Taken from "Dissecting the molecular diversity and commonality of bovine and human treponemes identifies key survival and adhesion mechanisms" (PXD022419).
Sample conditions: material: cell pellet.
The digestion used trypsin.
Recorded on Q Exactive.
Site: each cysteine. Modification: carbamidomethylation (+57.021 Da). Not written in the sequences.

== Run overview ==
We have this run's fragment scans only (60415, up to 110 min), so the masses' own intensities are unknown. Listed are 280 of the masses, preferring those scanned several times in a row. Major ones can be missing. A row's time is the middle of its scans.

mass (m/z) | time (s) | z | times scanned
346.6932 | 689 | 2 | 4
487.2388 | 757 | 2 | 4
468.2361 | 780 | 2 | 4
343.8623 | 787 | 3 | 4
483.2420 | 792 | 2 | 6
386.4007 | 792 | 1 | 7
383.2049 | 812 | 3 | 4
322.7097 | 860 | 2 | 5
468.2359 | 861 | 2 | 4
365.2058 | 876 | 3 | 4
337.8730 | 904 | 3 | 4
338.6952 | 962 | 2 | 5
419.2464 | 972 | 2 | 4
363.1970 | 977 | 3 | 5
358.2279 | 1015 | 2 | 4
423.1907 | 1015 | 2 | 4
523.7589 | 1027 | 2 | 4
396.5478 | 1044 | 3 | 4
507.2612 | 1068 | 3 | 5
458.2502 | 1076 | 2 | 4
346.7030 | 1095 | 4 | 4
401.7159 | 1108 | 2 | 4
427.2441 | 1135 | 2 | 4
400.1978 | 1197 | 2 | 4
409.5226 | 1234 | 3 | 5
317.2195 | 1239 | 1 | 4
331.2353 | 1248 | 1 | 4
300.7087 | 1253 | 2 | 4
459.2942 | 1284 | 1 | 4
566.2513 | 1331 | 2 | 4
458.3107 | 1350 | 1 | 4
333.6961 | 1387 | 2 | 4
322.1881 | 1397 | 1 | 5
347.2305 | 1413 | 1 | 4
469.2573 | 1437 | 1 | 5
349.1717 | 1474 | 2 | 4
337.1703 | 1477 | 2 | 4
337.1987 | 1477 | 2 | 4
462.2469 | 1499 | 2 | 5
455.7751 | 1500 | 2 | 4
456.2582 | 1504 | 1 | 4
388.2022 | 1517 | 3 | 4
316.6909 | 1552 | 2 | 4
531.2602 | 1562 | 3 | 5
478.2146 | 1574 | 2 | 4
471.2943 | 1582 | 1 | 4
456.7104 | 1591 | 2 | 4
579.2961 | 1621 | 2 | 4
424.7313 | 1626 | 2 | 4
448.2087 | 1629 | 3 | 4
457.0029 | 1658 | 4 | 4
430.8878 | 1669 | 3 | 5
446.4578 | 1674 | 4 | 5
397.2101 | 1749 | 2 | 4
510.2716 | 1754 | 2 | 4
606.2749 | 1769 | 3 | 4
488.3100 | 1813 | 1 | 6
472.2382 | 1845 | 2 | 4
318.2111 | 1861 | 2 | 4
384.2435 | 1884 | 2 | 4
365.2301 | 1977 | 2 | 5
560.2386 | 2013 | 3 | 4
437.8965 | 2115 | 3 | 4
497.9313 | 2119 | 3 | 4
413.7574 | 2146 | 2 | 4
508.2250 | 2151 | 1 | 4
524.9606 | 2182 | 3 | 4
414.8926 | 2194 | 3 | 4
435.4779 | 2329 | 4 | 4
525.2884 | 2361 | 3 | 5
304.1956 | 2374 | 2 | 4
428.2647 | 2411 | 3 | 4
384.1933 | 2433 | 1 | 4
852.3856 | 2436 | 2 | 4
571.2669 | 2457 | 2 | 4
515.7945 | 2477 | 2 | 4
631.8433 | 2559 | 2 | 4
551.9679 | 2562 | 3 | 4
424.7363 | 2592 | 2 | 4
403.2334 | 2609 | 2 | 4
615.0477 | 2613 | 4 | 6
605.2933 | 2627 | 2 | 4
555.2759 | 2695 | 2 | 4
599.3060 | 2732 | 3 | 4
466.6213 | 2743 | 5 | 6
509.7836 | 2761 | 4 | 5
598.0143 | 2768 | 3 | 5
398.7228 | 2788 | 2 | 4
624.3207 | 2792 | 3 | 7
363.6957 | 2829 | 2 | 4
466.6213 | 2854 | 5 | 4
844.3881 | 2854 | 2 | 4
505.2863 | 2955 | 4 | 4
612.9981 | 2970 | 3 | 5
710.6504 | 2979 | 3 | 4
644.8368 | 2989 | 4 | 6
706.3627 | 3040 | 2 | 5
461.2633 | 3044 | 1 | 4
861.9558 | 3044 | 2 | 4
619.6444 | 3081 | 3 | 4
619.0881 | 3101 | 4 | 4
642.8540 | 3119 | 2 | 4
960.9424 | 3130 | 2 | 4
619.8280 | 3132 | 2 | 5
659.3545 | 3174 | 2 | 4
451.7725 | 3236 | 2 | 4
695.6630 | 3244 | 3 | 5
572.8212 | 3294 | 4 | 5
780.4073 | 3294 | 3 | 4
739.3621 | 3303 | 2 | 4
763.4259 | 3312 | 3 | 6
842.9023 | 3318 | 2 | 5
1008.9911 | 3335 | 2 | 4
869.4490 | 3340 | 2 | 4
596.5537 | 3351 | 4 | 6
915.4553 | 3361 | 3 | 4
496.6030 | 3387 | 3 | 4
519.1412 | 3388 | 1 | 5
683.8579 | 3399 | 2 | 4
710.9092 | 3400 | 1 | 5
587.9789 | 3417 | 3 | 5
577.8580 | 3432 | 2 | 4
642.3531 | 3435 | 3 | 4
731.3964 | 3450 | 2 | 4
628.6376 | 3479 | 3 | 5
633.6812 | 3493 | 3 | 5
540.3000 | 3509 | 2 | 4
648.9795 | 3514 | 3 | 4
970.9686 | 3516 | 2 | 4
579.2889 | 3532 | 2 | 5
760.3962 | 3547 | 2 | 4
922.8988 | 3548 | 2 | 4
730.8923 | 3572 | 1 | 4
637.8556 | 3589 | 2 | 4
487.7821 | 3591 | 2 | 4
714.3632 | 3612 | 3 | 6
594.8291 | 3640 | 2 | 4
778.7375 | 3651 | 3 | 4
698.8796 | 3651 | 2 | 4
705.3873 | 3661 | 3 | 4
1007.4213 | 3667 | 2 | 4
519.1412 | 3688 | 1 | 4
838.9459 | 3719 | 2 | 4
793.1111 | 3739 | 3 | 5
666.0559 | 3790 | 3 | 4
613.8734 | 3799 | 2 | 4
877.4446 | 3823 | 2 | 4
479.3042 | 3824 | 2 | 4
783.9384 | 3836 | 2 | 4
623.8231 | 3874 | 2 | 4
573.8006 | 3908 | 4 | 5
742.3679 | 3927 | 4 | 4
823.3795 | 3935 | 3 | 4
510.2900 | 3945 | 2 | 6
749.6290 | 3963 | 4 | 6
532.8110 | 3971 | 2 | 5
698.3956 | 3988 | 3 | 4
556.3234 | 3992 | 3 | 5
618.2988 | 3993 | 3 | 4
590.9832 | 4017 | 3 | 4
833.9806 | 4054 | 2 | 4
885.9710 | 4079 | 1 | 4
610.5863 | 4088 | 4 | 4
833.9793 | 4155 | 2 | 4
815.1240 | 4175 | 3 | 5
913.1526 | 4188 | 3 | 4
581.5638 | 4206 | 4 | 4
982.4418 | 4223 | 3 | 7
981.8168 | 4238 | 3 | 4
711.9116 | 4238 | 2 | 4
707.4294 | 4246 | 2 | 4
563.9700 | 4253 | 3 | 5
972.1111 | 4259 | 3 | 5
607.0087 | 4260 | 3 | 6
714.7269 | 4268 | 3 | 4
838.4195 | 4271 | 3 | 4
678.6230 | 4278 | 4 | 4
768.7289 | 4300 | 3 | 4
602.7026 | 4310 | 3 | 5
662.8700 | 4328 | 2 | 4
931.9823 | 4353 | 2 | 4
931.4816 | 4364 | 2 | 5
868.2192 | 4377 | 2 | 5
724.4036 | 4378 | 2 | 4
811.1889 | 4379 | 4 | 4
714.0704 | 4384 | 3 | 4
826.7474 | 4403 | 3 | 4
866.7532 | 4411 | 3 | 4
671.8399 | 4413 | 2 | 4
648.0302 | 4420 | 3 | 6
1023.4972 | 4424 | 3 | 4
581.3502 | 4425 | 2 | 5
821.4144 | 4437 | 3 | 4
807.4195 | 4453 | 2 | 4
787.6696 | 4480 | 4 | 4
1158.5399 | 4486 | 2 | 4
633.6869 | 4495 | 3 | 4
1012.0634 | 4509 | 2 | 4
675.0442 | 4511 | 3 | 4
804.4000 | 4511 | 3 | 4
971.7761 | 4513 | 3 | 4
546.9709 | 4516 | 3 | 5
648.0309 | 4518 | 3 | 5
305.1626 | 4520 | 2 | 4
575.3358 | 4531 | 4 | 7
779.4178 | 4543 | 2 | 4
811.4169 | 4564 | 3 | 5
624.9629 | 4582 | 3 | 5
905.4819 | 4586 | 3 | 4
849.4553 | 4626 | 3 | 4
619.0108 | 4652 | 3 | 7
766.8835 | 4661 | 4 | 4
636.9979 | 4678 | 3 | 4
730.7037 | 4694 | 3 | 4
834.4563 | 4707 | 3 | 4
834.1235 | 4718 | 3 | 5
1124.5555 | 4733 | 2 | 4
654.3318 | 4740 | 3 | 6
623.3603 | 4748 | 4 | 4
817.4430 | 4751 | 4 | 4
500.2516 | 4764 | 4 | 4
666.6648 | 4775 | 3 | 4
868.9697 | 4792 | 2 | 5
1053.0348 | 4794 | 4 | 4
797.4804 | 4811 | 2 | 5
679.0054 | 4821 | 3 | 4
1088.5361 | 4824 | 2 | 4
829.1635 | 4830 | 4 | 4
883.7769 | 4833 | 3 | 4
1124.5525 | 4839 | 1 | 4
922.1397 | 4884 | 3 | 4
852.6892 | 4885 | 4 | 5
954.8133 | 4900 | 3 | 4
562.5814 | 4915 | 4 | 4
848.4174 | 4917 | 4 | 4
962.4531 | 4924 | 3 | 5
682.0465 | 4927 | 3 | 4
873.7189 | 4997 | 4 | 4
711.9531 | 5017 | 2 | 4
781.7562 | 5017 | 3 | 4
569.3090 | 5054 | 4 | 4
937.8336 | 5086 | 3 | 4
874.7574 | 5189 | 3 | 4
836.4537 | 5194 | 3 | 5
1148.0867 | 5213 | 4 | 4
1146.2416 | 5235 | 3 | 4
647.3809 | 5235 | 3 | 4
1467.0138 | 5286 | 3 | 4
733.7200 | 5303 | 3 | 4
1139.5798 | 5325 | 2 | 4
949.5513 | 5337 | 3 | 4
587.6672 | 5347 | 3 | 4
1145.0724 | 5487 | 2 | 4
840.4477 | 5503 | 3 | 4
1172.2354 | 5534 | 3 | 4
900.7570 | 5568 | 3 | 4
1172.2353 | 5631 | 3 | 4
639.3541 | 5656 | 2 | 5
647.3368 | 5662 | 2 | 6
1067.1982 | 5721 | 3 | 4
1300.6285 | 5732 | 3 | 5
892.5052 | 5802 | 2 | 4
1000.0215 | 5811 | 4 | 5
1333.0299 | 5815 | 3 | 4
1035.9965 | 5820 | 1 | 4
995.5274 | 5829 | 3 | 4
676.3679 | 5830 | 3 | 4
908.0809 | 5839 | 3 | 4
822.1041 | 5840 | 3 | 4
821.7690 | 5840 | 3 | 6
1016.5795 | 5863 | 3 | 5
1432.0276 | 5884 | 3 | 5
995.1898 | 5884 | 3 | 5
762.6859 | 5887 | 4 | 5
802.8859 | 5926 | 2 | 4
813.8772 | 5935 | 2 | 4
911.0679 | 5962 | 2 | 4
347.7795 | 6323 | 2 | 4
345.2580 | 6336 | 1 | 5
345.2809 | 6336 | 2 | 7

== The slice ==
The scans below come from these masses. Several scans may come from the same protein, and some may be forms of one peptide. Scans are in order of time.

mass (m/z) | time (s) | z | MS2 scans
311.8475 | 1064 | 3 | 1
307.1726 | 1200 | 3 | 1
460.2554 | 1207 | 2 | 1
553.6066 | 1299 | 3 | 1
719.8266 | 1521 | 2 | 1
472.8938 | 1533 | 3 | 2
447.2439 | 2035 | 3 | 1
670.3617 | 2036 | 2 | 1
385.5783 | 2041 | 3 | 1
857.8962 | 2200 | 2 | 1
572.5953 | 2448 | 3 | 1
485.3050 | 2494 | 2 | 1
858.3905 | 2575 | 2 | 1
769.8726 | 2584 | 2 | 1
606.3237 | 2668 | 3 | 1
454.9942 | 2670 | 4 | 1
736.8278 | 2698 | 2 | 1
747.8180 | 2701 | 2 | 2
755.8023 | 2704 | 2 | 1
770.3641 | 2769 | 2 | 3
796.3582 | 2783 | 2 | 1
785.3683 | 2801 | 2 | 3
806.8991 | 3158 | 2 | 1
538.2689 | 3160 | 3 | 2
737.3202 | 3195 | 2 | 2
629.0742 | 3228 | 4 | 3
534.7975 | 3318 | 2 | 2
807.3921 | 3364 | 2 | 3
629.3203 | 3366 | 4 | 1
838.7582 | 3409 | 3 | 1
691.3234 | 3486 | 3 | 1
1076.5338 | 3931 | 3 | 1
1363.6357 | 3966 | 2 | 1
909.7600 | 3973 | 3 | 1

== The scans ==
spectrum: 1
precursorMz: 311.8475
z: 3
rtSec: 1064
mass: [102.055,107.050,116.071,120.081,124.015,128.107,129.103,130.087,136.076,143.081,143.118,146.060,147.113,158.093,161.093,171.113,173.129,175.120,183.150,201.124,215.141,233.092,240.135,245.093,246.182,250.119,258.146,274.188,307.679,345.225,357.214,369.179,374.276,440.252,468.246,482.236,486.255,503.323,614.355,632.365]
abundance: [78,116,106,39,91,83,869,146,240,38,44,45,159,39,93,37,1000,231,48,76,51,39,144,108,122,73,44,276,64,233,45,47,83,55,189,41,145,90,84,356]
Likeliest peptide: TSIEEKVK (prob. 0.99)
Labelled peaks: y1 147.113, y2 246.182, y3 374.276, y4 503.323, y5 632.365, y1-H2O 129.103, y1-NH3 130.087, y5-H2O 614.355, y5-H2O 2+ 307.679, a2 161.093, internal EKV 357.214, internal EEKV 486.255, immonium E 102.055

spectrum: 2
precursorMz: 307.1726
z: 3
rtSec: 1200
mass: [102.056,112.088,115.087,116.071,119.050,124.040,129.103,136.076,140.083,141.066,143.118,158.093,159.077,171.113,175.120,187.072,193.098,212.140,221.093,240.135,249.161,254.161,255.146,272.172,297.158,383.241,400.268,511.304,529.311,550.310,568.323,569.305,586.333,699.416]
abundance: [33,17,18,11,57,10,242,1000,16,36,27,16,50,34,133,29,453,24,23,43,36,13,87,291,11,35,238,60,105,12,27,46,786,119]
Likeliest peptide: GYLGEKPR (prob. 0.99)
Labelled peaks: y1 175.120, y2 272.172, y3 400.268, y4 529.311, y5 586.333, y6 699.416, b2 221.093, y1-NH3 158.093, y2-H2O 254.161, y2-NH3 255.146, y3-NH3 383.241, y4-H2O 511.304, y5-H2O 568.323, y5-NH3 569.305, a2 193.098, internal LG-CO 143.118, internal GE-CO 159.077, internal LG 171.113, internal GE 187.072, immonium E 102.056, immonium R-NH3 112.088, immonium Y 136.076

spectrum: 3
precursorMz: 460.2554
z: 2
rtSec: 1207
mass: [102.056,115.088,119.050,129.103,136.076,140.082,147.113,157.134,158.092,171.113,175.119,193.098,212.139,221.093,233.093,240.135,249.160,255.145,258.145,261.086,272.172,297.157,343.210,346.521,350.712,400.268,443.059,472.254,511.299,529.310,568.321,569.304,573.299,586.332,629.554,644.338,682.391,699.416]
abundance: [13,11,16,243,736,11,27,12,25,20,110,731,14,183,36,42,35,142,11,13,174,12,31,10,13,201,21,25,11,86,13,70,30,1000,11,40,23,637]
The same neutral mass as scan 2, at another charge and at about the same time. Shared peaks include that scan's b2, y1, y2, y3, y4, y5 and y6.
Likeliest peptide: GYLGEKPR (prob. 0.99)
Labelled peaks: y1 175.119, y2 272.172, y3 400.268, y4 529.310, y5 586.332, y6 699.416, b2 221.093, y1-NH3 158.092, y2-NH3 255.145, y4-H2O 511.299, y5-H2O 568.321, y5-NH3 569.304, y6-NH3 682.391, a2 193.098, internal LG 171.113, internal EK-H2O 240.135, internal EK 258.145, immonium E 102.056, immonium Y 136.076
Probable second peptide in the scan: YNATEAPR/2 at m/z 461.23, with y3 343.210, y4 472.254, y5 573.299, y6 644.338

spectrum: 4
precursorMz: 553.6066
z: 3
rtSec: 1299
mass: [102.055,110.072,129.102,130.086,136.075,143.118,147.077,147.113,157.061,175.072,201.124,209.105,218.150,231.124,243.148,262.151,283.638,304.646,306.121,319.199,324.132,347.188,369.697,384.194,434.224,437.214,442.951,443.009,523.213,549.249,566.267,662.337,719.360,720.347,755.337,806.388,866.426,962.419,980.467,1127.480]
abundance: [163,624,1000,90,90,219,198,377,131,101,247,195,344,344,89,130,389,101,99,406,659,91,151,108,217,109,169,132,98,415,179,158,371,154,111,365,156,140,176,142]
Likeliest peptide: NKHADISSSGLDDTAK (prob. 0.99)
Labelled peaks: y1 147.113, y2 218.150, y3 319.199, y4 434.224, y5 549.249, y6 662.337, y7 719.360, y8 806.388, y10 980.467, b2 243.148, b5 566.267, b5 2+ 283.638, y1-H2O 129.102, y1-NH3 130.086, y2-NH3 201.124, y4-NH3 2+ 209.105, internal SS-CO 147.077, internal SS-H2O 157.061, internal SS 175.072, internal HAD 324.132, internal HADI 437.214, immonium H 110.072

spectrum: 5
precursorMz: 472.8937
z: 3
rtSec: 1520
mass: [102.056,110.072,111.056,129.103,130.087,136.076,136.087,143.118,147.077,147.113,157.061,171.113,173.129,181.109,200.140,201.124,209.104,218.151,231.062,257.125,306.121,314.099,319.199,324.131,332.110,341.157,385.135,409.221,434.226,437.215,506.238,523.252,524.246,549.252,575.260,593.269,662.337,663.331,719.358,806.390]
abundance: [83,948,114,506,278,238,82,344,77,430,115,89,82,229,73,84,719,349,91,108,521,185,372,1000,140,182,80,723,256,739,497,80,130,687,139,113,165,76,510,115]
Relative to scan 4, this peptide measures about 242.14 Da lighter. Recurring here: that scan's y1, y2, y3, y4, y5, y6, y7 and y8. Moved by the same mass: that scan's b5 to 324.131 (b3 here).
Likeliest peptide: HADISSSGLDDTAK (prob. 0.99)
Labelled peaks: y1 147.113, y2 218.151, y3 319.199, y4 434.226, y5 549.252, y6 662.337, y7 719.358, y8 806.390, b2 209.104, b3 324.131, b4 437.215, b5 524.246, y1-H2O 129.103, y1-NH3 130.087, y2-H2O 200.140, y2-NH3 201.124, b3-H2O 306.121, b5-H2O 506.238, b6-H2O 593.269, a2 181.109, a4 409.221, internal GL-CO 143.118, internal GL 171.113, internal DD 231.062, internal DDT-H2O 314.099, internal DDT 332.110, immonium H 110.072

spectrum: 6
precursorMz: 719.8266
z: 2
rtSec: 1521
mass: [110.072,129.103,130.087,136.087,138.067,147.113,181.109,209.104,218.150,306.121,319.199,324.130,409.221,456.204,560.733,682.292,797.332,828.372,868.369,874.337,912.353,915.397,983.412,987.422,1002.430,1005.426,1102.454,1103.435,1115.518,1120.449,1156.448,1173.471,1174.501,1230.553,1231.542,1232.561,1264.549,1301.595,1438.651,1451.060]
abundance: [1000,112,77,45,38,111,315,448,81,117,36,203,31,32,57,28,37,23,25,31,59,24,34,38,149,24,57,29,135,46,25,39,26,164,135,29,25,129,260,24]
Against scan 5, the neutral mass is about 21.98 Da heavier. Shared peaks include scan 5's b2, b3, y1, y2 and y3. Moved by the same mass: that scan's y8 to 828.372.
Likeliest peptide: HADISSSGLDDTAK + a sodium ion in place of a proton (+21.982 Da) (site open) (prob. 0.90)
Labelled peaks: y1 147.113, y2 218.150, y3 319.199, y8 828.372, y9 915.397, y10 1002.430, y11 1115.518, y12 1230.553, y13 1301.595, b2 209.104, b3 324.130, b10 1005.426, b11 1120.449, b11 2+ 560.733, y1-H2O 129.103, y1-NH3 130.087, b3-H2O 306.121, b10-H2O 987.422, b11-H2O 1102.454, a2 181.109, precursor 1438.651, immonium H 110.072

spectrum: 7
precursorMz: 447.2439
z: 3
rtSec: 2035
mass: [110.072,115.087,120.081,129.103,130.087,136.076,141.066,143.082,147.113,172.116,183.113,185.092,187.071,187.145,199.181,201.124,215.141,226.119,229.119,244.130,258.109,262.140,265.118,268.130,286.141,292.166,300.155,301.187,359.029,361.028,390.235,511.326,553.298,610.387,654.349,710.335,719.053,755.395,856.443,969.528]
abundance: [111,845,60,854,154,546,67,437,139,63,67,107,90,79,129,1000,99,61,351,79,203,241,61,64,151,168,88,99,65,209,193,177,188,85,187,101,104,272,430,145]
Likeliest peptide: AADLLTTTYKDK (prob. 0.99)
Labelled peaks: y1 147.113, y2 262.140, y3 390.235, y4 553.298, y5 654.349, y6 755.395, y7 856.443, y8 969.528, b2 143.082, b3 258.109, y1-H2O 129.103, y1-NH3 130.087, y2-H2O 244.130, a2 115.087, internal AD 187.071, internal LT-CO 187.145, internal DL-CO 201.124, internal LT 215.141, internal DL 229.119, internal TY 265.118, internal YK 292.166, internal ADL 300.155, immonium Y 136.076

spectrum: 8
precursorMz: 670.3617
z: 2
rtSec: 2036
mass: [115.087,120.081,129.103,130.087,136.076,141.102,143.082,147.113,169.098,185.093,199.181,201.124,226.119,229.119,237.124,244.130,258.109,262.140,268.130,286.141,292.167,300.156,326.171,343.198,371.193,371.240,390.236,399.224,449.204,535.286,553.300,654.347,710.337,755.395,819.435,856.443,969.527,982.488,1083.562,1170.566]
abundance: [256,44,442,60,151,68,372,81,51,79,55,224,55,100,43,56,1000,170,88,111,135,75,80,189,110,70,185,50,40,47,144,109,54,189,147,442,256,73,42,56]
Same neutral mass as scan 7, in a different charge state and at about the same time. The peaks in common include that scan's y1, y2, y3, y4, y5, y6, y7 and y8.
Likeliest peptide: AADLLTTTYKDK (prob. 0.99)
Labelled peaks: y1 147.113, y2 262.140, y3 390.236, y4 553.300, y5 654.347, y6 755.395, y7 856.443, y8 969.527, b2 143.082, b3 258.109, b4 371.193, y1-H2O 129.103, y1-NH3 130.087, y2-H2O 244.130, y4-H2O 535.286, a2 115.087, a4 343.198, internal DL-CO 201.124, internal DL 229.119, internal YK 292.167, internal ADL 300.156, immonium Y 136.076

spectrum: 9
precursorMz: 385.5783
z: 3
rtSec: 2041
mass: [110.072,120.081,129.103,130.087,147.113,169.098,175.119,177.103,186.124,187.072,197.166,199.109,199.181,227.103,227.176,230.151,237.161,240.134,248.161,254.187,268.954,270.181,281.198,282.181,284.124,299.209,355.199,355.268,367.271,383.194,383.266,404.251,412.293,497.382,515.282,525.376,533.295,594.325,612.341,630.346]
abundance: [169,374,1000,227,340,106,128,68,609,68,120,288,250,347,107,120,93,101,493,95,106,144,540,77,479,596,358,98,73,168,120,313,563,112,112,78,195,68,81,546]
Likeliest peptide: GKIIIPEGVTK (prob. 0.99)
Labelled peaks: y1 147.113, y2 248.161, y4 404.251, y5 533.295, y6 630.346, b2 186.124, b3 299.209, b4 412.293, b5 525.376, y1-H2O 129.103, y1-NH3 130.087, y2-H2O 230.151, y5-H2O 515.282, y6-H2O 612.341, b2-NH3 169.098, b3-H2O 281.198, b3-NH3 282.181, b5-H2O 2+ 254.187, a5 497.382, internal EG 187.072, internal PE-CO 199.109, internal II-CO 199.181, internal PE 227.103, internal II 227.176, internal PEG 284.124, internal KII 355.268, internal PEGV 383.194

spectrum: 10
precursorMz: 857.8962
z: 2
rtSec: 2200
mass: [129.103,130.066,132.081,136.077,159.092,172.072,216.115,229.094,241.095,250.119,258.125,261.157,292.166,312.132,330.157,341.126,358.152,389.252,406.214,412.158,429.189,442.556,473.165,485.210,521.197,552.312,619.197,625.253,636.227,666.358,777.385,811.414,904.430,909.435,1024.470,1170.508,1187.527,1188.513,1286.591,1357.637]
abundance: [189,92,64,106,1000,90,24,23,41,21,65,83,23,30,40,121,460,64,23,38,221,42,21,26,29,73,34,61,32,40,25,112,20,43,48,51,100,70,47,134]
Likeliest peptide: NGWAVYDDQNYKNK (prob. 0.99)
Labelled peaks: y2 261.157, y3 389.252, y4 552.312, y5 666.358, y7 909.435, y8 1024.470, y9 1187.527, y10 1286.591, y11 1357.637, b2 172.072, b3 358.152, b4 429.189, y1-H2O 129.103, y6-NH3 777.385, y9-NH3 1170.508, b3-NH3 341.126, b4-NH3 412.158, a3 330.157, internal WA 258.125, internal YK 292.166, internal DDQN 473.165, internal DQNY 521.197, immonium Y 136.077, immonium W 159.092

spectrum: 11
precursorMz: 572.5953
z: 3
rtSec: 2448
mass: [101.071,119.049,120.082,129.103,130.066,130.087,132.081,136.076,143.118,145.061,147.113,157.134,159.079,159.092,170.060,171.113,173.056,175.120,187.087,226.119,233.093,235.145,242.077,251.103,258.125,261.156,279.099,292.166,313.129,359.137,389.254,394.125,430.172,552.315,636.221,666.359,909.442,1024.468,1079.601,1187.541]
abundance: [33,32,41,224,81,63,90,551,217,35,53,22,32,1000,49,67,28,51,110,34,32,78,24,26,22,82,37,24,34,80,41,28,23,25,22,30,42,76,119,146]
Compared with scan 10, the neutral mass is about 0.99 Da heavier. The peaks in common include scan 10's y2, y3, y4, y5, y7, y8 and y9. Moved by the same mass: that scan's b2 to 173.056, b3 to 359.137, b4 to 430.172.
Likeliest peptide: N[Deamidated]GWAVYDDQNYKNK (prob. 0.98)
Labelled peaks: y1 147.113, y2 261.156, y3 389.254, y4 552.315, y5 666.359, y7 909.442, y8 1024.468, y9 1187.541, b2 173.056, b3 359.137, b4 430.172, y1-H2O 129.103, y1-NH3 130.087, a2 145.061, internal AV-CO 143.118, internal AV 171.113, internal YD-CO 251.103, internal WA 258.125, internal YD 279.099, internal YK 292.166, internal YDD 394.125, immonium Q 101.071, immonium Y 136.076, immonium W 159.092

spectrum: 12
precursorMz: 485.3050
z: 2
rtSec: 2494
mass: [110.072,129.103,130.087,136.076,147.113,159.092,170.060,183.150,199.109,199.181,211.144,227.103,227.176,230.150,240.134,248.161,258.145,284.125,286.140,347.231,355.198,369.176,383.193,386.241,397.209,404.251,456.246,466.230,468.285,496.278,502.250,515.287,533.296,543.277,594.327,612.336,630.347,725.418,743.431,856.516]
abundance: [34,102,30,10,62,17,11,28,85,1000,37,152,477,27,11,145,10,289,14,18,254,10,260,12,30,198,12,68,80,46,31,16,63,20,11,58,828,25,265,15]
Relative to scan 9, the neutral mass is about 185.12 Da lighter. Shared peaks include scan 9's y1, y2, y4, y5 and y6. Shifted by that mass: that scan's b4 to 227.176 (b2 here).
Likeliest peptide: IIIPEGVTK (prob. 0.99)
Labelled peaks: y1 147.113, y2 248.161, y3 347.231, y4 404.251, y5 533.296, y6 630.347, y7 743.431, y8 856.516, b2 227.176, y1-H2O 129.103, y1-NH3 130.087, y2-H2O 230.150, y4-H2O 386.241, y5-H2O 515.287, y5-H2O 2+ 258.145, y6-H2O 612.336, y7-H2O 725.418, a2 199.181, internal IP-CO 183.150, internal PE-CO 199.109, internal IP 211.144, internal PE 227.103, internal PEG 284.125, internal EGV 286.140, internal PEGV 383.193, internal IPEG 397.209

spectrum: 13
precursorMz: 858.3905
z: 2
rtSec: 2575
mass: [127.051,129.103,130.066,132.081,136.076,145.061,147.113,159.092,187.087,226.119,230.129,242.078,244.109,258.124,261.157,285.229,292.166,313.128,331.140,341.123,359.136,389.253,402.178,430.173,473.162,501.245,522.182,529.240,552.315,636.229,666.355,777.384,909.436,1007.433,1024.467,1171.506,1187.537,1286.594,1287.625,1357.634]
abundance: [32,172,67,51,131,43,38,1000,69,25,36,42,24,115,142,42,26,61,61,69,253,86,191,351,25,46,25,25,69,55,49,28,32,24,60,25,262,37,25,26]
The same neutral mass as scan 11, at another charge, but 2 min later. The peaks in common include that scan's y1, y2, y3, y4, y5, y7, y8 and y9.
Likeliest peptide: N[Deamidated]GWAVYDDQNYKNK (prob. 0.98)
Labelled peaks: y1 147.113, y2 261.157, y3 389.253, y4 552.315, y5 666.355, y7 909.436, y8 1024.467, y9 1187.537, y10 1286.594, y11 1357.634, b3 359.136, b4 430.173, b5 529.240, y1-H2O 129.103, y6-NH3 777.384, y8-NH3 1007.433, b3-H2O 341.123, a2 145.061, a3 331.140, a4 402.178, a5 501.245, internal WA-CO 230.129, internal GW 244.109, internal WA 258.124, internal YK 292.166, internal DDQN 473.162, internal YDDQ 522.182, immonium Y 136.076, immonium W 159.092

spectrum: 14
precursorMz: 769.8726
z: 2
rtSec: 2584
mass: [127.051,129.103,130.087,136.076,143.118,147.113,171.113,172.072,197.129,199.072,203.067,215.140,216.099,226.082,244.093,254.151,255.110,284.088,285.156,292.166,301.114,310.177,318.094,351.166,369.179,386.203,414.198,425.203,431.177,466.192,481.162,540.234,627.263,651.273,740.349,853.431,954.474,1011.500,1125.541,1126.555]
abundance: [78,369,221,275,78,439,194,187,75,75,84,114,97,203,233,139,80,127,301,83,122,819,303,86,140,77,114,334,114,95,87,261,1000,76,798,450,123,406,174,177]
Likeliest peptide: LGNENGTLLSDDYK (prob. 0.99)
Labelled peaks: y1 147.113, y2 310.177, y3 425.203, y4 540.234, y5 627.263, y6 740.349, y7 853.431, y8 954.474, y9 1011.500, y10 1125.541, b2 171.113, b3 285.156, b4 414.198, y1-H2O 129.103, y1-NH3 130.087, y2-H2O 292.166, a2 143.118, a4 386.203, internal GN 172.072, internal TL-H2O 197.129, internal SD 203.067, internal TL 215.140, internal NE-CO 216.099, internal NE-H2O 226.082, internal NE 244.093, internal GNE 301.114, internal SDD 318.094, internal LSDD 431.177, immonium Y 136.076

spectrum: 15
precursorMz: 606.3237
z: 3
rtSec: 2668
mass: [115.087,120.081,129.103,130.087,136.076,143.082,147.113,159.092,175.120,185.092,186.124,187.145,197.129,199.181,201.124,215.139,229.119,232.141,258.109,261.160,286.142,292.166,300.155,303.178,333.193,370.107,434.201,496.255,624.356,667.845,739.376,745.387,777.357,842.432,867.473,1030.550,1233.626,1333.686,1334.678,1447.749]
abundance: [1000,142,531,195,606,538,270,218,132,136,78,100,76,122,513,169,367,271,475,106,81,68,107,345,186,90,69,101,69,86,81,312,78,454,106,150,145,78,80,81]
Compared with scan 7, the neutral mass is about 477.24 Da heavier. Recurring here: scan 7's b2, b3 and y1. Moved by the same mass: scan 7's y2 to 739.376 (y5 here), y3 to 867.473 (y6 here), y4 to 1030.550 (y7 here), y7 to 1333.686 (y10 here).
Likeliest peptide: AADLLTTTYKDKYWK (prob. 0.99)
Labelled peaks: y1 147.113, y2 333.193, y3 496.255, y4 624.356, y5 739.376, y6 867.473, y7 1030.550, y10 1333.686, b2 143.082, b3 258.109, y1-H2O 129.103, y1-NH3 130.087, a2 115.087, internal LT-CO 187.145, internal LT-H2O 197.129, internal DL-CO 201.124, internal LT 215.139, internal DL 229.119, internal YK 292.166, internal ADL 300.155, immonium Y 136.076, immonium W 159.092

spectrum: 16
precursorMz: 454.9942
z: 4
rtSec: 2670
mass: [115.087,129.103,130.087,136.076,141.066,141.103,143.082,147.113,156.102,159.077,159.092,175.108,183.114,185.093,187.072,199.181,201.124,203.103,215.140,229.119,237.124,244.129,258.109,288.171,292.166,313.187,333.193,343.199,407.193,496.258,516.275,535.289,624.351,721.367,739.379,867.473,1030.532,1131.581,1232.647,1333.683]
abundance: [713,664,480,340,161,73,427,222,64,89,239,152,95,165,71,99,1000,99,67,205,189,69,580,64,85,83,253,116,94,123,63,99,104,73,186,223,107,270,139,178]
Same neutral mass as scan 15, at another charge and at about the same time. Recurring here: scan 15's y1, y2, y3, y4, y5, y6, y7 and y10.
Likeliest peptide: AADLLTTTYKDKYWK (prob. 0.99)
Labelled peaks: y1 147.113, y2 333.193, y3 496.258, y4 624.351, y5 739.379, y6 867.473, y7 1030.532, y8 1131.581, y10 1333.683, b2 143.082, b3 258.109, y1-H2O 129.103, y1-NH3 130.087, y5-H2O 721.367, a2 115.087, internal AD-CO 159.077, internal TT-CO 175.108, internal TT-H2O 185.093, internal AD 187.072, internal DL-CO 201.124, internal TT 203.103, internal LT 215.140, internal DL 229.119, internal KD 244.129, internal YK 292.166, internal YKD 407.193, internal YKDK 535.289, immonium Y 136.076, immonium W 159.092

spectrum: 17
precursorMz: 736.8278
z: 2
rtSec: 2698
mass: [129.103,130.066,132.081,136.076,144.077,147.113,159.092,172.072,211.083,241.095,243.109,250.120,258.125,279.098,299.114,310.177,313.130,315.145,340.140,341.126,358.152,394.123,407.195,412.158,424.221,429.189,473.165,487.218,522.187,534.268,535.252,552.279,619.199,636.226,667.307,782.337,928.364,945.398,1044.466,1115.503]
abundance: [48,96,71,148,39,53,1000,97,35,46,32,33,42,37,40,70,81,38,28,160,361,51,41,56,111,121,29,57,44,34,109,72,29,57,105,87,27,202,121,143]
Relative to scan 10, the neutral mass is about 242.14 Da lighter. Recurring here: that scan's b2, b3 and b4. Moved by the same mass: that scan's y3 to 147.113 (y1 here), y4 to 310.177 (y2 here), y5 to 424.221 (y3 here), y7 to 667.307 (y5 here), y8 to 782.337 (y6 here).
Likeliest peptide: NGWAVYDDQNYK (prob. 0.99)
Labelled peaks: y1 147.113, y2 310.177, y3 424.221, y4 552.279, y5 667.307, y6 782.337, y7 945.398, y8 1044.466, y9 1115.503, b2 172.072, b3 358.152, b4 429.189, y1-H2O 129.103, y3-NH3 407.195, y4-H2O 534.268, y4-NH3 535.252, y7-NH3 928.364, b3-H2O 340.140, b3-NH3 341.126, b4-NH3 412.158, a2 144.077, internal QN 243.109, internal WA 258.125, internal YD 279.098, internal GWA 315.145, internal YDD 394.123, internal DDQN 473.165, internal YDDQ 522.187, immonium Y 136.076, immonium W 159.092

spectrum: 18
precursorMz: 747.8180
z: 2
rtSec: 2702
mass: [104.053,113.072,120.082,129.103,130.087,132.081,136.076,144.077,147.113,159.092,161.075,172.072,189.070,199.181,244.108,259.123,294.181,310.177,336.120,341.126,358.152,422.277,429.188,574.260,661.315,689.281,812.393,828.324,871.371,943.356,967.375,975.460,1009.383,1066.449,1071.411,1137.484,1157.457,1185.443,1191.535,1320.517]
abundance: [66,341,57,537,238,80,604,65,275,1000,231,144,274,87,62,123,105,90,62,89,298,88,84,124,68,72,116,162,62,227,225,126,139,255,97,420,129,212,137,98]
Against scan 17, the neutral mass is about 21.98 Da heavier. Shared peaks include scan 17's b2, b3, b4, y1 and y2. Moved by the same mass: that scan's y5 to 689.281, y7 to 967.375, y8 to 1066.449, y9 to 1137.484.
Likeliest peptide: NGWAVYDDQNYK + a sodium ion in place of a proton (+21.982 Da) (site open) (prob. 0.90)
Labelled peaks: y1 147.113, y2 310.177, y5 689.281, y7 967.375, y8 1066.449, y9 1137.484, b2 172.072, b3 358.152, b4 429.188, b8 943.356, b9 1071.411, y1-H2O 129.103, y1-NH3 130.087, b3-NH3 341.126, a2 144.077, internal GW 244.108, immonium Y 136.076, immonium W 159.092

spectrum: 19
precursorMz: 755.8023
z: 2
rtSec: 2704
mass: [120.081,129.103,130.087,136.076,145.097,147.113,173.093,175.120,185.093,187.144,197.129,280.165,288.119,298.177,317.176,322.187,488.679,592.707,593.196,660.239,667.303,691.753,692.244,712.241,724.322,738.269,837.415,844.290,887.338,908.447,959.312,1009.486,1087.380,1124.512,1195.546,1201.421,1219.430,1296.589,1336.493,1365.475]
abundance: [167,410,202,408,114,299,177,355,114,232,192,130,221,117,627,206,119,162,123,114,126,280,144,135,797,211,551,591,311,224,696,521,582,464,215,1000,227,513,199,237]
Likeliest peptide: not identified

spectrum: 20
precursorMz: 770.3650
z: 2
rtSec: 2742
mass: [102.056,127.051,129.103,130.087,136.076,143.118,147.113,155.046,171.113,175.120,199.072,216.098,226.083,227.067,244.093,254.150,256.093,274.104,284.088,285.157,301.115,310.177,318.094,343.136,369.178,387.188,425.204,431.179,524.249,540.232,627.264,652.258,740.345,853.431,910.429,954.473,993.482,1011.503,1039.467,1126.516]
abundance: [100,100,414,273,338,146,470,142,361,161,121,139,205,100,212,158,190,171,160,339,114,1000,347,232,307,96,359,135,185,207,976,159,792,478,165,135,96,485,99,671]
Compared with scan 14, this peptide measures about 0.98 Da heavier. The peaks in common include scan 14's y2, y3, y4, y5, y6, y7, y8 and y9.
Likeliest peptide: LGNEN[Deamidated]GTLLSDDYK (prob. 0.99)
Labelled peaks: y1 147.113, y2 310.177, y3 425.204, y4 540.232, y5 627.264, y6 740.345, y7 853.431, y8 954.473, y9 1011.503, b2 171.113, b3 285.157, y1-H2O 129.103, y1-NH3 130.087, y9-H2O 993.482, a2 143.118, internal NE-CO 216.098, internal NE-H2O 226.083, internal NE 244.093, internal N[Deamidated]GT-H2O 256.093, internal N[Deamidated]GT 274.104, internal GNE 301.115, internal SDD 318.094, internal N[Deamidated]GTL 387.188, internal LSDD 431.179, immonium E 102.056, immonium Y 136.076

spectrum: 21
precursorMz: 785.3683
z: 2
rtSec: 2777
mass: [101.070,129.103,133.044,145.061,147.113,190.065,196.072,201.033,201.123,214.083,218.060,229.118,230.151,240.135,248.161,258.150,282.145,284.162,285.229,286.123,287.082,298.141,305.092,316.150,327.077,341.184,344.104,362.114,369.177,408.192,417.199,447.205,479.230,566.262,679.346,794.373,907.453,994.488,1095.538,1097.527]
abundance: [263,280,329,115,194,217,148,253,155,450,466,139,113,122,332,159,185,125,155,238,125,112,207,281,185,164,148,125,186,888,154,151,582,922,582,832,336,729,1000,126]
Likeliest peptide: GCSGLTSIDLSACTK (prob. 0.99)
Labelled peaks: y1 147.113, y2 248.161, y3 408.192, y4 479.230, y5 566.262, y6 679.346, y7 794.373, y8 907.453, y9 994.488, y10 1095.538, b2 218.060, b3 305.092, b4 362.114, y1-H2O 129.103, y2-H2O 230.151, b3-H2O 287.082, b4-H2O 344.104, a2 190.065, internal SG 145.061, internal SI 201.123, internal ID 229.118, internal SID-H2O 298.141, internal SID 316.150, internal TSID 417.199, immonium C(cam) 133.044

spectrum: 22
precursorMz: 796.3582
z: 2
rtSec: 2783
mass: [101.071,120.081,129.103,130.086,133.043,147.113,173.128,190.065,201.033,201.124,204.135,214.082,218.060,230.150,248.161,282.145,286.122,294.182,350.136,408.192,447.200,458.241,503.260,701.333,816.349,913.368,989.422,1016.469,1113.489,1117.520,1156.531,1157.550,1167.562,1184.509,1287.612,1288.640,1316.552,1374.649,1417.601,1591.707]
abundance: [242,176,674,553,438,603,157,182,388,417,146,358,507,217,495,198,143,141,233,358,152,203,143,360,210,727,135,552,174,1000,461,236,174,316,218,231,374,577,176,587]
Against scan 21, the neutral mass is about 21.98 Da heavier. Shared peaks include that scan's b2, y1, y2 and y3. Shifted by that mass: that scan's y7 to 816.349, y9 to 1016.469, y10 to 1117.520.
Likeliest peptide: GCSGLTSIDLSACTK with a sodium ion in place of a proton (+21.982 Da) (unlocalised) (prob. 0.90)
Labelled peaks: y1 147.113, y2 248.161, y3 408.192, y7 816.349, y9 1016.469, y10 1117.520, y12 1287.612, y13 1374.649, b2 218.060, b9 913.368, b11 1113.489, b12 1184.509, y1-H2O 129.103, y1-NH3 130.086, y2-H2O 230.150, a2 190.065, a12 1156.531, precursor 1591.707, internal SI-CO 173.128, internal SI 201.124, immonium C(cam) 133.043

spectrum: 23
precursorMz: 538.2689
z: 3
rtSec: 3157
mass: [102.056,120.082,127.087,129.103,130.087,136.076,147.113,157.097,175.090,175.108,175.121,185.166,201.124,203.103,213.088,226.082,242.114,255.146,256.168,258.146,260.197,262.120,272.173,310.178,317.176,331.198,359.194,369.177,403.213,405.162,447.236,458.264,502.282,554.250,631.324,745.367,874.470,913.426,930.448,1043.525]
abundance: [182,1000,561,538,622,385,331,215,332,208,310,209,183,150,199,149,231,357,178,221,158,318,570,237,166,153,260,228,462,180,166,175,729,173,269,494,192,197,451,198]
Likeliest peptide: FNLVENGTAIDEYK (prob. 0.90)
Labelled peaks: y1 147.113, y2 310.178, y4 554.250, b2 262.120, y1-H2O 129.103, y1-NH3 130.087, immonium E 102.056, immonium F 120.082, immonium Y 136.076
Probable second peptide in the scan: TTGVVILGQNEVMPR/3 at m/z 538.63, with b2 203.103, y2 272.173, b4 359.194, y3 403.213, b5 458.264, y4 502.282, y5 631.324, y6 745.367, y8 930.448, y9 1043.525

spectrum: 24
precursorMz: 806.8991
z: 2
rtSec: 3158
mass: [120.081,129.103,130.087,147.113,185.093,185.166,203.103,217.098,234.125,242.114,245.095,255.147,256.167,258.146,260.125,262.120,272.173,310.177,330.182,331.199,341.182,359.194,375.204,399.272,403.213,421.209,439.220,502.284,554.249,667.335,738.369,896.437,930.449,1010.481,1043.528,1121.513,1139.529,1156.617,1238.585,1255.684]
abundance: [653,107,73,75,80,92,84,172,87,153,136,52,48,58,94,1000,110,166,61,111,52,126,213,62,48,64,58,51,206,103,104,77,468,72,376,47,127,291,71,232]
The same neutral mass as scan 23, at another charge and at about the same time. Recurring here: scan 23's b2, y1, y2 and y4.
Likeliest peptide: FNLVENGTAIDEYK (prob. 0.99)
Labelled peaks: y1 147.113, y2 310.177, y3 439.220, y4 554.249, y5 667.335, y6 738.369, y8 896.437, y9 1010.481, y10 1139.529, y11 1238.585, b2 262.120, b3 375.204, y1-H2O 129.103, y1-NH3 130.087, y3-H2O 421.209, y10-H2O 1121.513, b2-NH3 245.095, a2 234.125, immonium F 120.081
Probable second peptide in the scan: TTGVVILGQNEVMPR/2 at m/z 807.44, with b2 203.103, b3 260.125, y2 272.173, b4 359.194, y3 403.213, y4 502.284, y8 930.449, y9 1043.528, y10 1156.617, y11 1255.684

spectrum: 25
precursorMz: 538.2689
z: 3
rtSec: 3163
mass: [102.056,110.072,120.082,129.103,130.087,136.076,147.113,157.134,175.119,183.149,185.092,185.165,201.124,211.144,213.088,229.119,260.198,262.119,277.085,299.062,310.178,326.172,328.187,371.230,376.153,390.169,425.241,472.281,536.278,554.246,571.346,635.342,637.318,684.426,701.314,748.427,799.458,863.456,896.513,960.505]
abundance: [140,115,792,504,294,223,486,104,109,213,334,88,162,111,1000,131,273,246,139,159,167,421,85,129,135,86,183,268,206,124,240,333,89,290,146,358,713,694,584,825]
Same precursor as scan 23 and at about the same time. Shared peaks include that scan's b2, y1, y2 and y4.
Likeliest peptide: FNLVENGTAIDEYK (prob. 0.90)
Labelled peaks: y1 147.113, y2 310.178, y4 554.246, b2 262.119, y1-H2O 129.103, y1-NH3 130.087, immonium E 102.056, immonium F 120.082, immonium Y 136.076
Probable second peptide in the scan: IPDIVM[Oxidation]ELK/2 at m/z 537.30, with b2 211.144, y2 260.198, b3 326.172, y4 536.278, y5 635.342, y6 748.427, y7 863.456, y8 960.505

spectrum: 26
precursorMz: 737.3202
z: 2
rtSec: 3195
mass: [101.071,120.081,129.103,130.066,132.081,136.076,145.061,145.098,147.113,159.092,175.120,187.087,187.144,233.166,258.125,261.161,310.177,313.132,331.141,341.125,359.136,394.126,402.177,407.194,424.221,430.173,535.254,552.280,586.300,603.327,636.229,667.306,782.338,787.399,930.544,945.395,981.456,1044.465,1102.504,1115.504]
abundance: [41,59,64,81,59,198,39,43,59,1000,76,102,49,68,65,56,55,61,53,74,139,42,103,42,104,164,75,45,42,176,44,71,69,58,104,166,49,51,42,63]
Against scan 17, this peptide measures about 0.98 Da heavier. Recurring here: that scan's y2, y3, y4, y5, y6, y7, y8 and y9. Moved by the same mass: scan 17's b3 to 359.136, b4 to 430.173.
Likeliest peptide: N[Deamidated]GWAVYDDQNYK (prob. 0.98)
Labelled peaks: y1 147.113, y2 310.177, y3 424.221, y4 552.280, y5 667.306, y6 782.338, y7 945.395, y8 1044.465, y9 1115.504, b3 359.136, b4 430.173, y1-H2O 129.103, y3-NH3 407.194, y4-NH3 535.254, b3-H2O 341.125, a2 145.061, a3 331.141, a4 402.177, internal WA 258.125, internal YDD 394.126, immonium Q 101.071, immonium Y 136.076, immonium W 159.092

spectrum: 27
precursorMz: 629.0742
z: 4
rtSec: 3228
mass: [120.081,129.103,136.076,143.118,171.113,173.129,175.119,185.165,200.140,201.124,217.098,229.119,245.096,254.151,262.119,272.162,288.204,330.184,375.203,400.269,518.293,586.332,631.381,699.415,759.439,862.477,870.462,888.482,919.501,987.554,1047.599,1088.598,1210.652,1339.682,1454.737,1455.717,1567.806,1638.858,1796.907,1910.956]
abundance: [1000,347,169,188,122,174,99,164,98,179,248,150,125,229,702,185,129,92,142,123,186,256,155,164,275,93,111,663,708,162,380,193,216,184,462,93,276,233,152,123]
Relative to scan 23, this peptide measures about 900.48 Da heavier. The peaks in common include scan 23's b2. Shifted by that mass: scan 23's y1 to 1047.599 (y9 here), y2 to 1210.652 (y10 here), y4 to 1454.737 (y12 here).
Likeliest peptide: FNLVENGTAIDEYKGYLGEKPR (prob. 0.99)
Labelled peaks: y1 175.119, y3 400.269, y5 586.332, y6 699.415, y7 862.477, y8 919.501, y9 1047.599, y10 1210.652, y11 1339.682, y12 1454.737, y13 1567.806, y14 1638.858, y15 2+ 870.462, y16 1796.907, y17 1910.956, b2 262.119, b3 375.203, b2-NH3 245.096, internal LG-CO 143.118, internal LG 171.113, internal VE-CO 201.124, internal VE 229.119, immonium F 120.081, immonium Y 136.076

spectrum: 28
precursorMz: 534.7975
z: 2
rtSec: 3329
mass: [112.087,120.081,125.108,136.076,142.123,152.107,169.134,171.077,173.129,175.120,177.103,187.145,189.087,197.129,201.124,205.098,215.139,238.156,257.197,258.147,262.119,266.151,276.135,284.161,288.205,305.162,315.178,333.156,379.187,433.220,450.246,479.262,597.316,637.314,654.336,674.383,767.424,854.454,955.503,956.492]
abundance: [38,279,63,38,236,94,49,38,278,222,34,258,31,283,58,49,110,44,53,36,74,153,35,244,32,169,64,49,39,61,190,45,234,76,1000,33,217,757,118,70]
Likeliest peptide: LTSIGFGAFR (prob. 0.99)
Labelled peaks: y1 175.120, y4 450.246, y5 597.316, y6 654.336, y7 767.424, y8 854.454, y9 955.503, b2 215.139, y2-NH3 305.162, y4-NH3 433.220, y6-NH3 637.314, b2-H2O 197.129, b3-H2O 284.161, a2 187.145, internal TS-H2O 171.077, internal SI-CO 173.129, internal GF-CO 177.103, internal TS 189.087, internal SI 201.124, internal GF 205.098, internal SIG 258.147, internal GFG 262.119, internal FGA 276.135, internal GFGA 333.156, immonium R-NH3 112.087, immonium F 120.081

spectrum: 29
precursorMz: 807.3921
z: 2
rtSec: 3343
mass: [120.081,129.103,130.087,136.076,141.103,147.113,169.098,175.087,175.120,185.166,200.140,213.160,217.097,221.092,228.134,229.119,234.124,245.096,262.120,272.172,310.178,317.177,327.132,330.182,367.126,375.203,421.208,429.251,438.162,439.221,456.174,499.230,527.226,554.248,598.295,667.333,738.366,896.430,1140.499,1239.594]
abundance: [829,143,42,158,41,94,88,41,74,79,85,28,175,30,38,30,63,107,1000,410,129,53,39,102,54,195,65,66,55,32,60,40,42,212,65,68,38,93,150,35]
Relative to scan 23, this peptide measures about 0.98 Da heavier. The peaks in common include that scan's b2, y1, y2 and y4.
Likeliest peptide: FNLVEN[Deamidated]GTAIDEYK (prob. 0.95)
Labelled peaks: y1 147.113, y2 310.178, y3 439.221, y4 554.248, y5 667.333, y6 738.366, y8 896.430, y10 1140.499, y11 1239.594, b2 262.120, b3 375.203, y1-H2O 129.103, y1-NH3 130.087, y3-H2O 421.208, b2-NH3 245.096, a2 234.124, internal LV-CO 185.166, internal NL-CO 200.140, internal LV 213.160, internal NL 228.134, internal VE 229.119, immonium F 120.081, immonium Y 136.076

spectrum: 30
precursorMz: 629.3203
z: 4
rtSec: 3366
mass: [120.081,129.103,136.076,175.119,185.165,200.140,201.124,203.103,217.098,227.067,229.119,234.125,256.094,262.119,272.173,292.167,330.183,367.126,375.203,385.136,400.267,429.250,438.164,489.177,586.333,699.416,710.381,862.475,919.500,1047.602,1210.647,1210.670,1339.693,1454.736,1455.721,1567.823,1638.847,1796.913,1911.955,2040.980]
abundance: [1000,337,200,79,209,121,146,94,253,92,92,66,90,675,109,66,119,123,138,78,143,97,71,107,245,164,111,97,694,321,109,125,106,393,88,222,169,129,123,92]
Against scan 27, the neutral mass is about 0.98 Da heavier. Shared peaks include scan 27's y8, y9, y10, y11, y12, y13, y14 and y16. Moved by the same mass: scan 27's y17 to 1911.955.
Likeliest peptide: FNLVEN[Deamidated]GTAIDEYKGYLGEKPR (prob. 0.90)
Labelled peaks: y1 175.119, y2 272.173, y3 400.267, y5 586.333, y6 699.416, y7 862.475, y8 919.500, y9 1047.602, y10 1210.647, y11 1339.693, y12 1454.736, y13 1567.823, y14 1638.847, y16 1796.913, y17 1911.955, y18 2040.980, b2 262.119, b3 375.203, a2 234.125, internal VE-CO 201.124, internal VE 229.119, internal YK 292.167, immonium F 120.081, immonium Y 136.076

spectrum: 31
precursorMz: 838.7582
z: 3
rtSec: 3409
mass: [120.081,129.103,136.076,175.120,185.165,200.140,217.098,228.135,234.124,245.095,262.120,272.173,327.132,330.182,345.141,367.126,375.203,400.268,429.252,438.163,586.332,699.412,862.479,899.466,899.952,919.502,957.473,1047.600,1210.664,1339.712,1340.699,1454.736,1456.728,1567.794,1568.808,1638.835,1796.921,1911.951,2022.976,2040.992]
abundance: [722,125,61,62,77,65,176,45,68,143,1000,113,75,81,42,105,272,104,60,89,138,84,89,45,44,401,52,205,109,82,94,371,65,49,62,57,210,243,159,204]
The same neutral mass as scan 30, at another charge. Shared peaks include scan 30's y8, y9, y10, y11, y12, y16, y17 and y18.
Likeliest peptide: FNLVEN[Deamidated]GTAIDEYKGYLGEKPR (prob. 0.90)
Labelled peaks: y1 175.120, y2 272.173, y3 400.268, y5 586.332, y6 699.412, y7 862.479, y8 919.502, y9 1047.600, y10 1210.664, y11 1339.712, y12 1454.736, y16 1796.921, y17 1911.951, y18 2040.992, b2 262.120, b3 375.203, y18-H2O 2022.976, b2-NH3 245.095, a2 234.124, internal NL-CO 200.140, internal NL 228.135, internal N[Deamidated]GTA 345.141, immonium F 120.081, immonium Y 136.076

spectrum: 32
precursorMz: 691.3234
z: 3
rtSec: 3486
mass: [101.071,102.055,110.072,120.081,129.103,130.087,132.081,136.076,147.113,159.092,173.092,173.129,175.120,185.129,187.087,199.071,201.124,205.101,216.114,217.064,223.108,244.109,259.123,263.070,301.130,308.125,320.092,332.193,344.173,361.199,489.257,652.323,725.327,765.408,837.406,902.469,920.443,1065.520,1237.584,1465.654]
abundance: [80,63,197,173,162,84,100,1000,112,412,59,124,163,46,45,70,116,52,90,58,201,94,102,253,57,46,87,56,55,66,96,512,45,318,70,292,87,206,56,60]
Likeliest peptide: LSYGWNNGDYHIYQWR (prob. 0.99)
Labelled peaks: y1 175.120, y2 361.199, y3 489.257, y4 652.323, y5 765.408, y6 902.469, y7 1065.520, y9 1237.584, y11 1465.654, b2 201.124, y2-NH3 344.173, a2 173.129, internal GW-CO 216.114, internal GW 244.109, internal WN 301.130, internal SYG 308.125, immonium Q 101.071, immonium H 110.072, immonium Y 136.076, immonium W 159.092

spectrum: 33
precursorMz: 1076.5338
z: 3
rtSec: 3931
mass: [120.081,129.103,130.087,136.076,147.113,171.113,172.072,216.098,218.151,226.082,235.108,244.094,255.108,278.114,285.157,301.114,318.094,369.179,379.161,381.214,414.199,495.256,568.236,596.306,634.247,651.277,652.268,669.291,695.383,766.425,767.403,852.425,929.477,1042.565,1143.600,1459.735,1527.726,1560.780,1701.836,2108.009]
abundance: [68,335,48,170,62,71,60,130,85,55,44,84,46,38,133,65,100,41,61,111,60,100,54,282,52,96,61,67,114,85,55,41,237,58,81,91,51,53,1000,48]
Compared with scan 14, the neutral mass is about 1688.85 Da heavier. The peaks in common include that scan's b2, b3, b4 and y1.
Likeliest peptide: LGNENGTLLSDDYKFTTNTTIYAVTNYAK (prob. 0.99)
Labelled peaks: y1 147.113, y2 218.151, y3 381.214, y4 495.256, y5 596.306, y6 695.383, y8 929.477, y9 1042.565, y10 1143.600, y13 1459.735, y14 1560.780, b2 171.113, b3 285.157, b4 414.199, y1-H2O 129.103, y1-NH3 130.087, b6-NH3 568.236, b7-NH3 669.291, internal GN 172.072, internal TN 216.098, internal NE-H2O 226.082, internal YA 235.108, internal NE 244.094, internal NY 278.114, internal GNE 301.114, internal SDD 318.094, internal TNY 379.161, immonium F 120.081, immonium Y 136.076

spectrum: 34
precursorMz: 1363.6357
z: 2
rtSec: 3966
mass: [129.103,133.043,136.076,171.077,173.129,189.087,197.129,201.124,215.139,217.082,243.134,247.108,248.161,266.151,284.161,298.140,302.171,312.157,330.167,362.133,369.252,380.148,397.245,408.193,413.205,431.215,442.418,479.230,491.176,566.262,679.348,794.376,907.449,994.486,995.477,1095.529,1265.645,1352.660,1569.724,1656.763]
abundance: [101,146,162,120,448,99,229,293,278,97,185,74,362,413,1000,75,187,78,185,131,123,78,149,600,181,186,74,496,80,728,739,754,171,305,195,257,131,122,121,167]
Against scan 21, the neutral mass is about 1156.53 Da heavier. Shared peaks include that scan's y3, y4, y5, y6, y7, y8, y9 and y10.
Likeliest peptide: LTSIEYDTFSGCSGLTSIDLSACTK (prob. 0.99)
Labelled peaks: y2 248.161, y3 408.193, y4 479.230, y5 566.262, y6 679.348, y7 794.376, y8 907.449, y9 994.486, y10 1095.529, y12 1265.645, y13 1352.660, y15 1569.724, y16 1656.763, b2 215.139, b3 302.171, y1-H2O 129.103, b2-H2O 197.129, b3-H2O 284.161, b4-H2O 397.245, internal TS-H2O 171.077, internal SI-CO 173.129, internal TS 189.087, internal SI 201.124, internal DT 217.082, internal IE 243.134, internal SIE-H2O 312.157, internal SIE 330.167, internal YDT-H2O 362.133, internal YDT 380.148, internal TSIE 431.215, immonium C(cam) 133.043, immonium Y 136.076

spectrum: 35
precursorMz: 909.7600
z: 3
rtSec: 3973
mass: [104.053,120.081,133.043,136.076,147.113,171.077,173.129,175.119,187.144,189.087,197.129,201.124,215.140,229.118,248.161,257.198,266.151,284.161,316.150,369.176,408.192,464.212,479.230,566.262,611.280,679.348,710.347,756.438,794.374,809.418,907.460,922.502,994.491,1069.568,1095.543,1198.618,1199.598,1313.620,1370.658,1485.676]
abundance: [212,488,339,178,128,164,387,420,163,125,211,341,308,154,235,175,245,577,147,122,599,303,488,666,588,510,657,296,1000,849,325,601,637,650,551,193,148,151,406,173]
Likeliest peptide: LTSIEYDTFSGCSGLTSIDLSACTK as its M+1 isotope (prob. 0.90)
Labelled peaks: y1 147.113, y2 248.161, y3 408.192, y4 479.230, y5 566.262, y6 679.348, y7 794.374, y8 907.460, y9 994.491, y10 1095.543, b2 215.140, b2-H2O 197.129, b3-H2O 284.161, a2 187.144, internal TS-H2O 171.077, internal SI-CO 173.129, internal TS 189.087, internal SI 201.124, internal ID 229.118, internal SID 316.150, immonium F 120.081, immonium C(cam) 133.043, immonium Y 136.076

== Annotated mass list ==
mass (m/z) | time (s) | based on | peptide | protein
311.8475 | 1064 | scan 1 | TSIEEKVK | Leucine-rich repeat domain-containing protein (A0A0B7GRF2)
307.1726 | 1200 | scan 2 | GYLGEKPR | Leucine-rich repeat domain-containing protein (A0A0B7GRF2)
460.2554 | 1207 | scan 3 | GYLGEKPR | Leucine-rich repeat domain-containing protein (A0A0B7GRF2)
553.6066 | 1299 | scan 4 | NKHADISSSGLDDTAK | Leucine-rich repeat domain-containing protein (A0A0B7GRF2)
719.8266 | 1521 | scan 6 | HADISSSGLDDTAK, carrying a sodium ion in place of a proton (+21.982 Da) at an undetermined site | Leucine-rich repeat domain-containing protein (A0A0B7GRF2)
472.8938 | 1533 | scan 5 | HADISSSGLDDTAK | Leucine-rich repeat domain-containing protein (A0A0B7GRF2)
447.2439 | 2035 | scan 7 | AADLLTTTYKDK | Leucine-rich repeat domain-containing protein (A0A0B7GRF2)
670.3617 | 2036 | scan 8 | AADLLTTTYKDK | Leucine-rich repeat domain-containing protein (A0A0B7GRF2)
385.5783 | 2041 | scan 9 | GKIIIPEGVTK | Leucine-rich repeat domain-containing protein (A0A0B7GRF2)
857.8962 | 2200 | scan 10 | NGWAVYDDQNYKNK | Leucine-rich repeat domain-containing protein (A0A0B7GRF2)
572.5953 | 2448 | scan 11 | N[Deamidated]GWAVYDDQNYKNK | Leucine-rich repeat domain-containing protein (A0A0B7GRF2)
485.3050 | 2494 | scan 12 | IIIPEGVTK | Leucine-rich repeat domain-containing protein (A0A0B7GRF2)
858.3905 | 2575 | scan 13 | N[Deamidated]GWAVYDDQNYKNK | Leucine-rich repeat domain-containing protein (A0A0B7GRF2)
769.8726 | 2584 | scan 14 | LGNENGTLLSDDYK | Leucine-rich repeat domain-containing protein (A0A0B7GRF2)
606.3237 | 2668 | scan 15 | AADLLTTTYKDKYWK | Leucine-rich repeat domain-containing protein (A0A0B7GRF2)
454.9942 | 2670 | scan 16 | AADLLTTTYKDKYWK | Leucine-rich repeat domain-containing protein (A0A0B7GRF2)
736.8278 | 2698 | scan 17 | NGWAVYDDQNYK | Leucine-rich repeat domain-containing protein (A0A0B7GRF2)
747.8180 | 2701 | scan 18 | NGWAVYDDQNYK with a sodium ion in place of a proton (+21.982 Da) (unlocalised) | Leucine-rich repeat domain-containing protein (A0A0B7GRF2)
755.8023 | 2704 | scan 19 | unknown | -
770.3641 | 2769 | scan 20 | LGNEN[Deamidated]GTLLSDDYK | Leucine-rich repeat domain-containing protein (A0A0B7GRF2)
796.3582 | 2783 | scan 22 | GCSGLTSIDLSACTK with a sodium ion in place of a proton (+21.982 Da) (unlocalised) | Leucine-rich repeat domain-containing protein (A0A0B7GRF2)
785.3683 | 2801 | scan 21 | GCSGLTSIDLSACTK | Leucine-rich repeat domain-containing protein (A0A0B7GRF2)
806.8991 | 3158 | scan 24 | FNLVENGTAIDEYK | Leucine-rich repeat domain-containing protein (A0A0B7GRF2)
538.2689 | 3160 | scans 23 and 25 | FNLVENGTAIDEYK | Leucine-rich repeat domain-containing protein (A0A0B7GRF2)
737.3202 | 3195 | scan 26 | N[Deamidated]GWAVYDDQNYK | Leucine-rich repeat domain-containing protein (A0A0B7GRF2)
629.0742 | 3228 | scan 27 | FNLVENGTAIDEYKGYLGEKPR | Leucine-rich repeat domain-containing protein (A0A0B7GRF2)
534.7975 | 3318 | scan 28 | LTSIGFGAFR | Leucine-rich repeat domain-containing protein (A0A0B7GRF2)
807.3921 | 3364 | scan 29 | FNLVEN[Deamidated]GTAIDEYK | Leucine-rich repeat domain-containing protein (A0A0B7GRF2)
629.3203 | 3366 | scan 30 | FNLVEN[Deamidated]GTAIDEYKGYLGEKPR | Leucine-rich repeat domain-containing protein (A0A0B7GRF2)
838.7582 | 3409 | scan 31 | FNLVEN[Deamidated]GTAIDEYKGYLGEKPR | Leucine-rich repeat domain-containing protein (A0A0B7GRF2)
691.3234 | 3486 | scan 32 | LSYGWNNGDYHIYQWR | Leucine-rich repeat domain-containing protein (A0A0B7GRF2)
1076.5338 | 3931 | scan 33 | LGNENGTLLSDDYKFTTNTTIYAVTNYAK | Leucine-rich repeat domain-containing protein (A0A0B7GRF2)
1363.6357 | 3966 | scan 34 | LTSIEYDTFSGCSGLTSIDLSACTK | Leucine-rich repeat domain-containing protein (A0A0B7GRF2)
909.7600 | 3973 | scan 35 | LTSIEYDTFSGCSGLTSIDLSACTK as its M+1 isotope | Leucine-rich repeat domain-containing protein (A0A0B7GRF2)

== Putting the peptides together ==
- Scans 1, 2, 3, 4, 5, 6, 7, 8, 9, 10, 11, 12, 13, 14, 15, 16, 17, 18, 20, 21, 22, 23, 24, 25, 26, 27, 28, 29, 30, 31, 32, 33, 34 and 35: 18 peptides of Leucine-rich repeat domain-containing protein (TPHV1_130036, A0A0B7GRF2, Treponema phagedenis). These scans cover residues 78-163, 238-262, 288-312 and 359-401 of its 403 residues.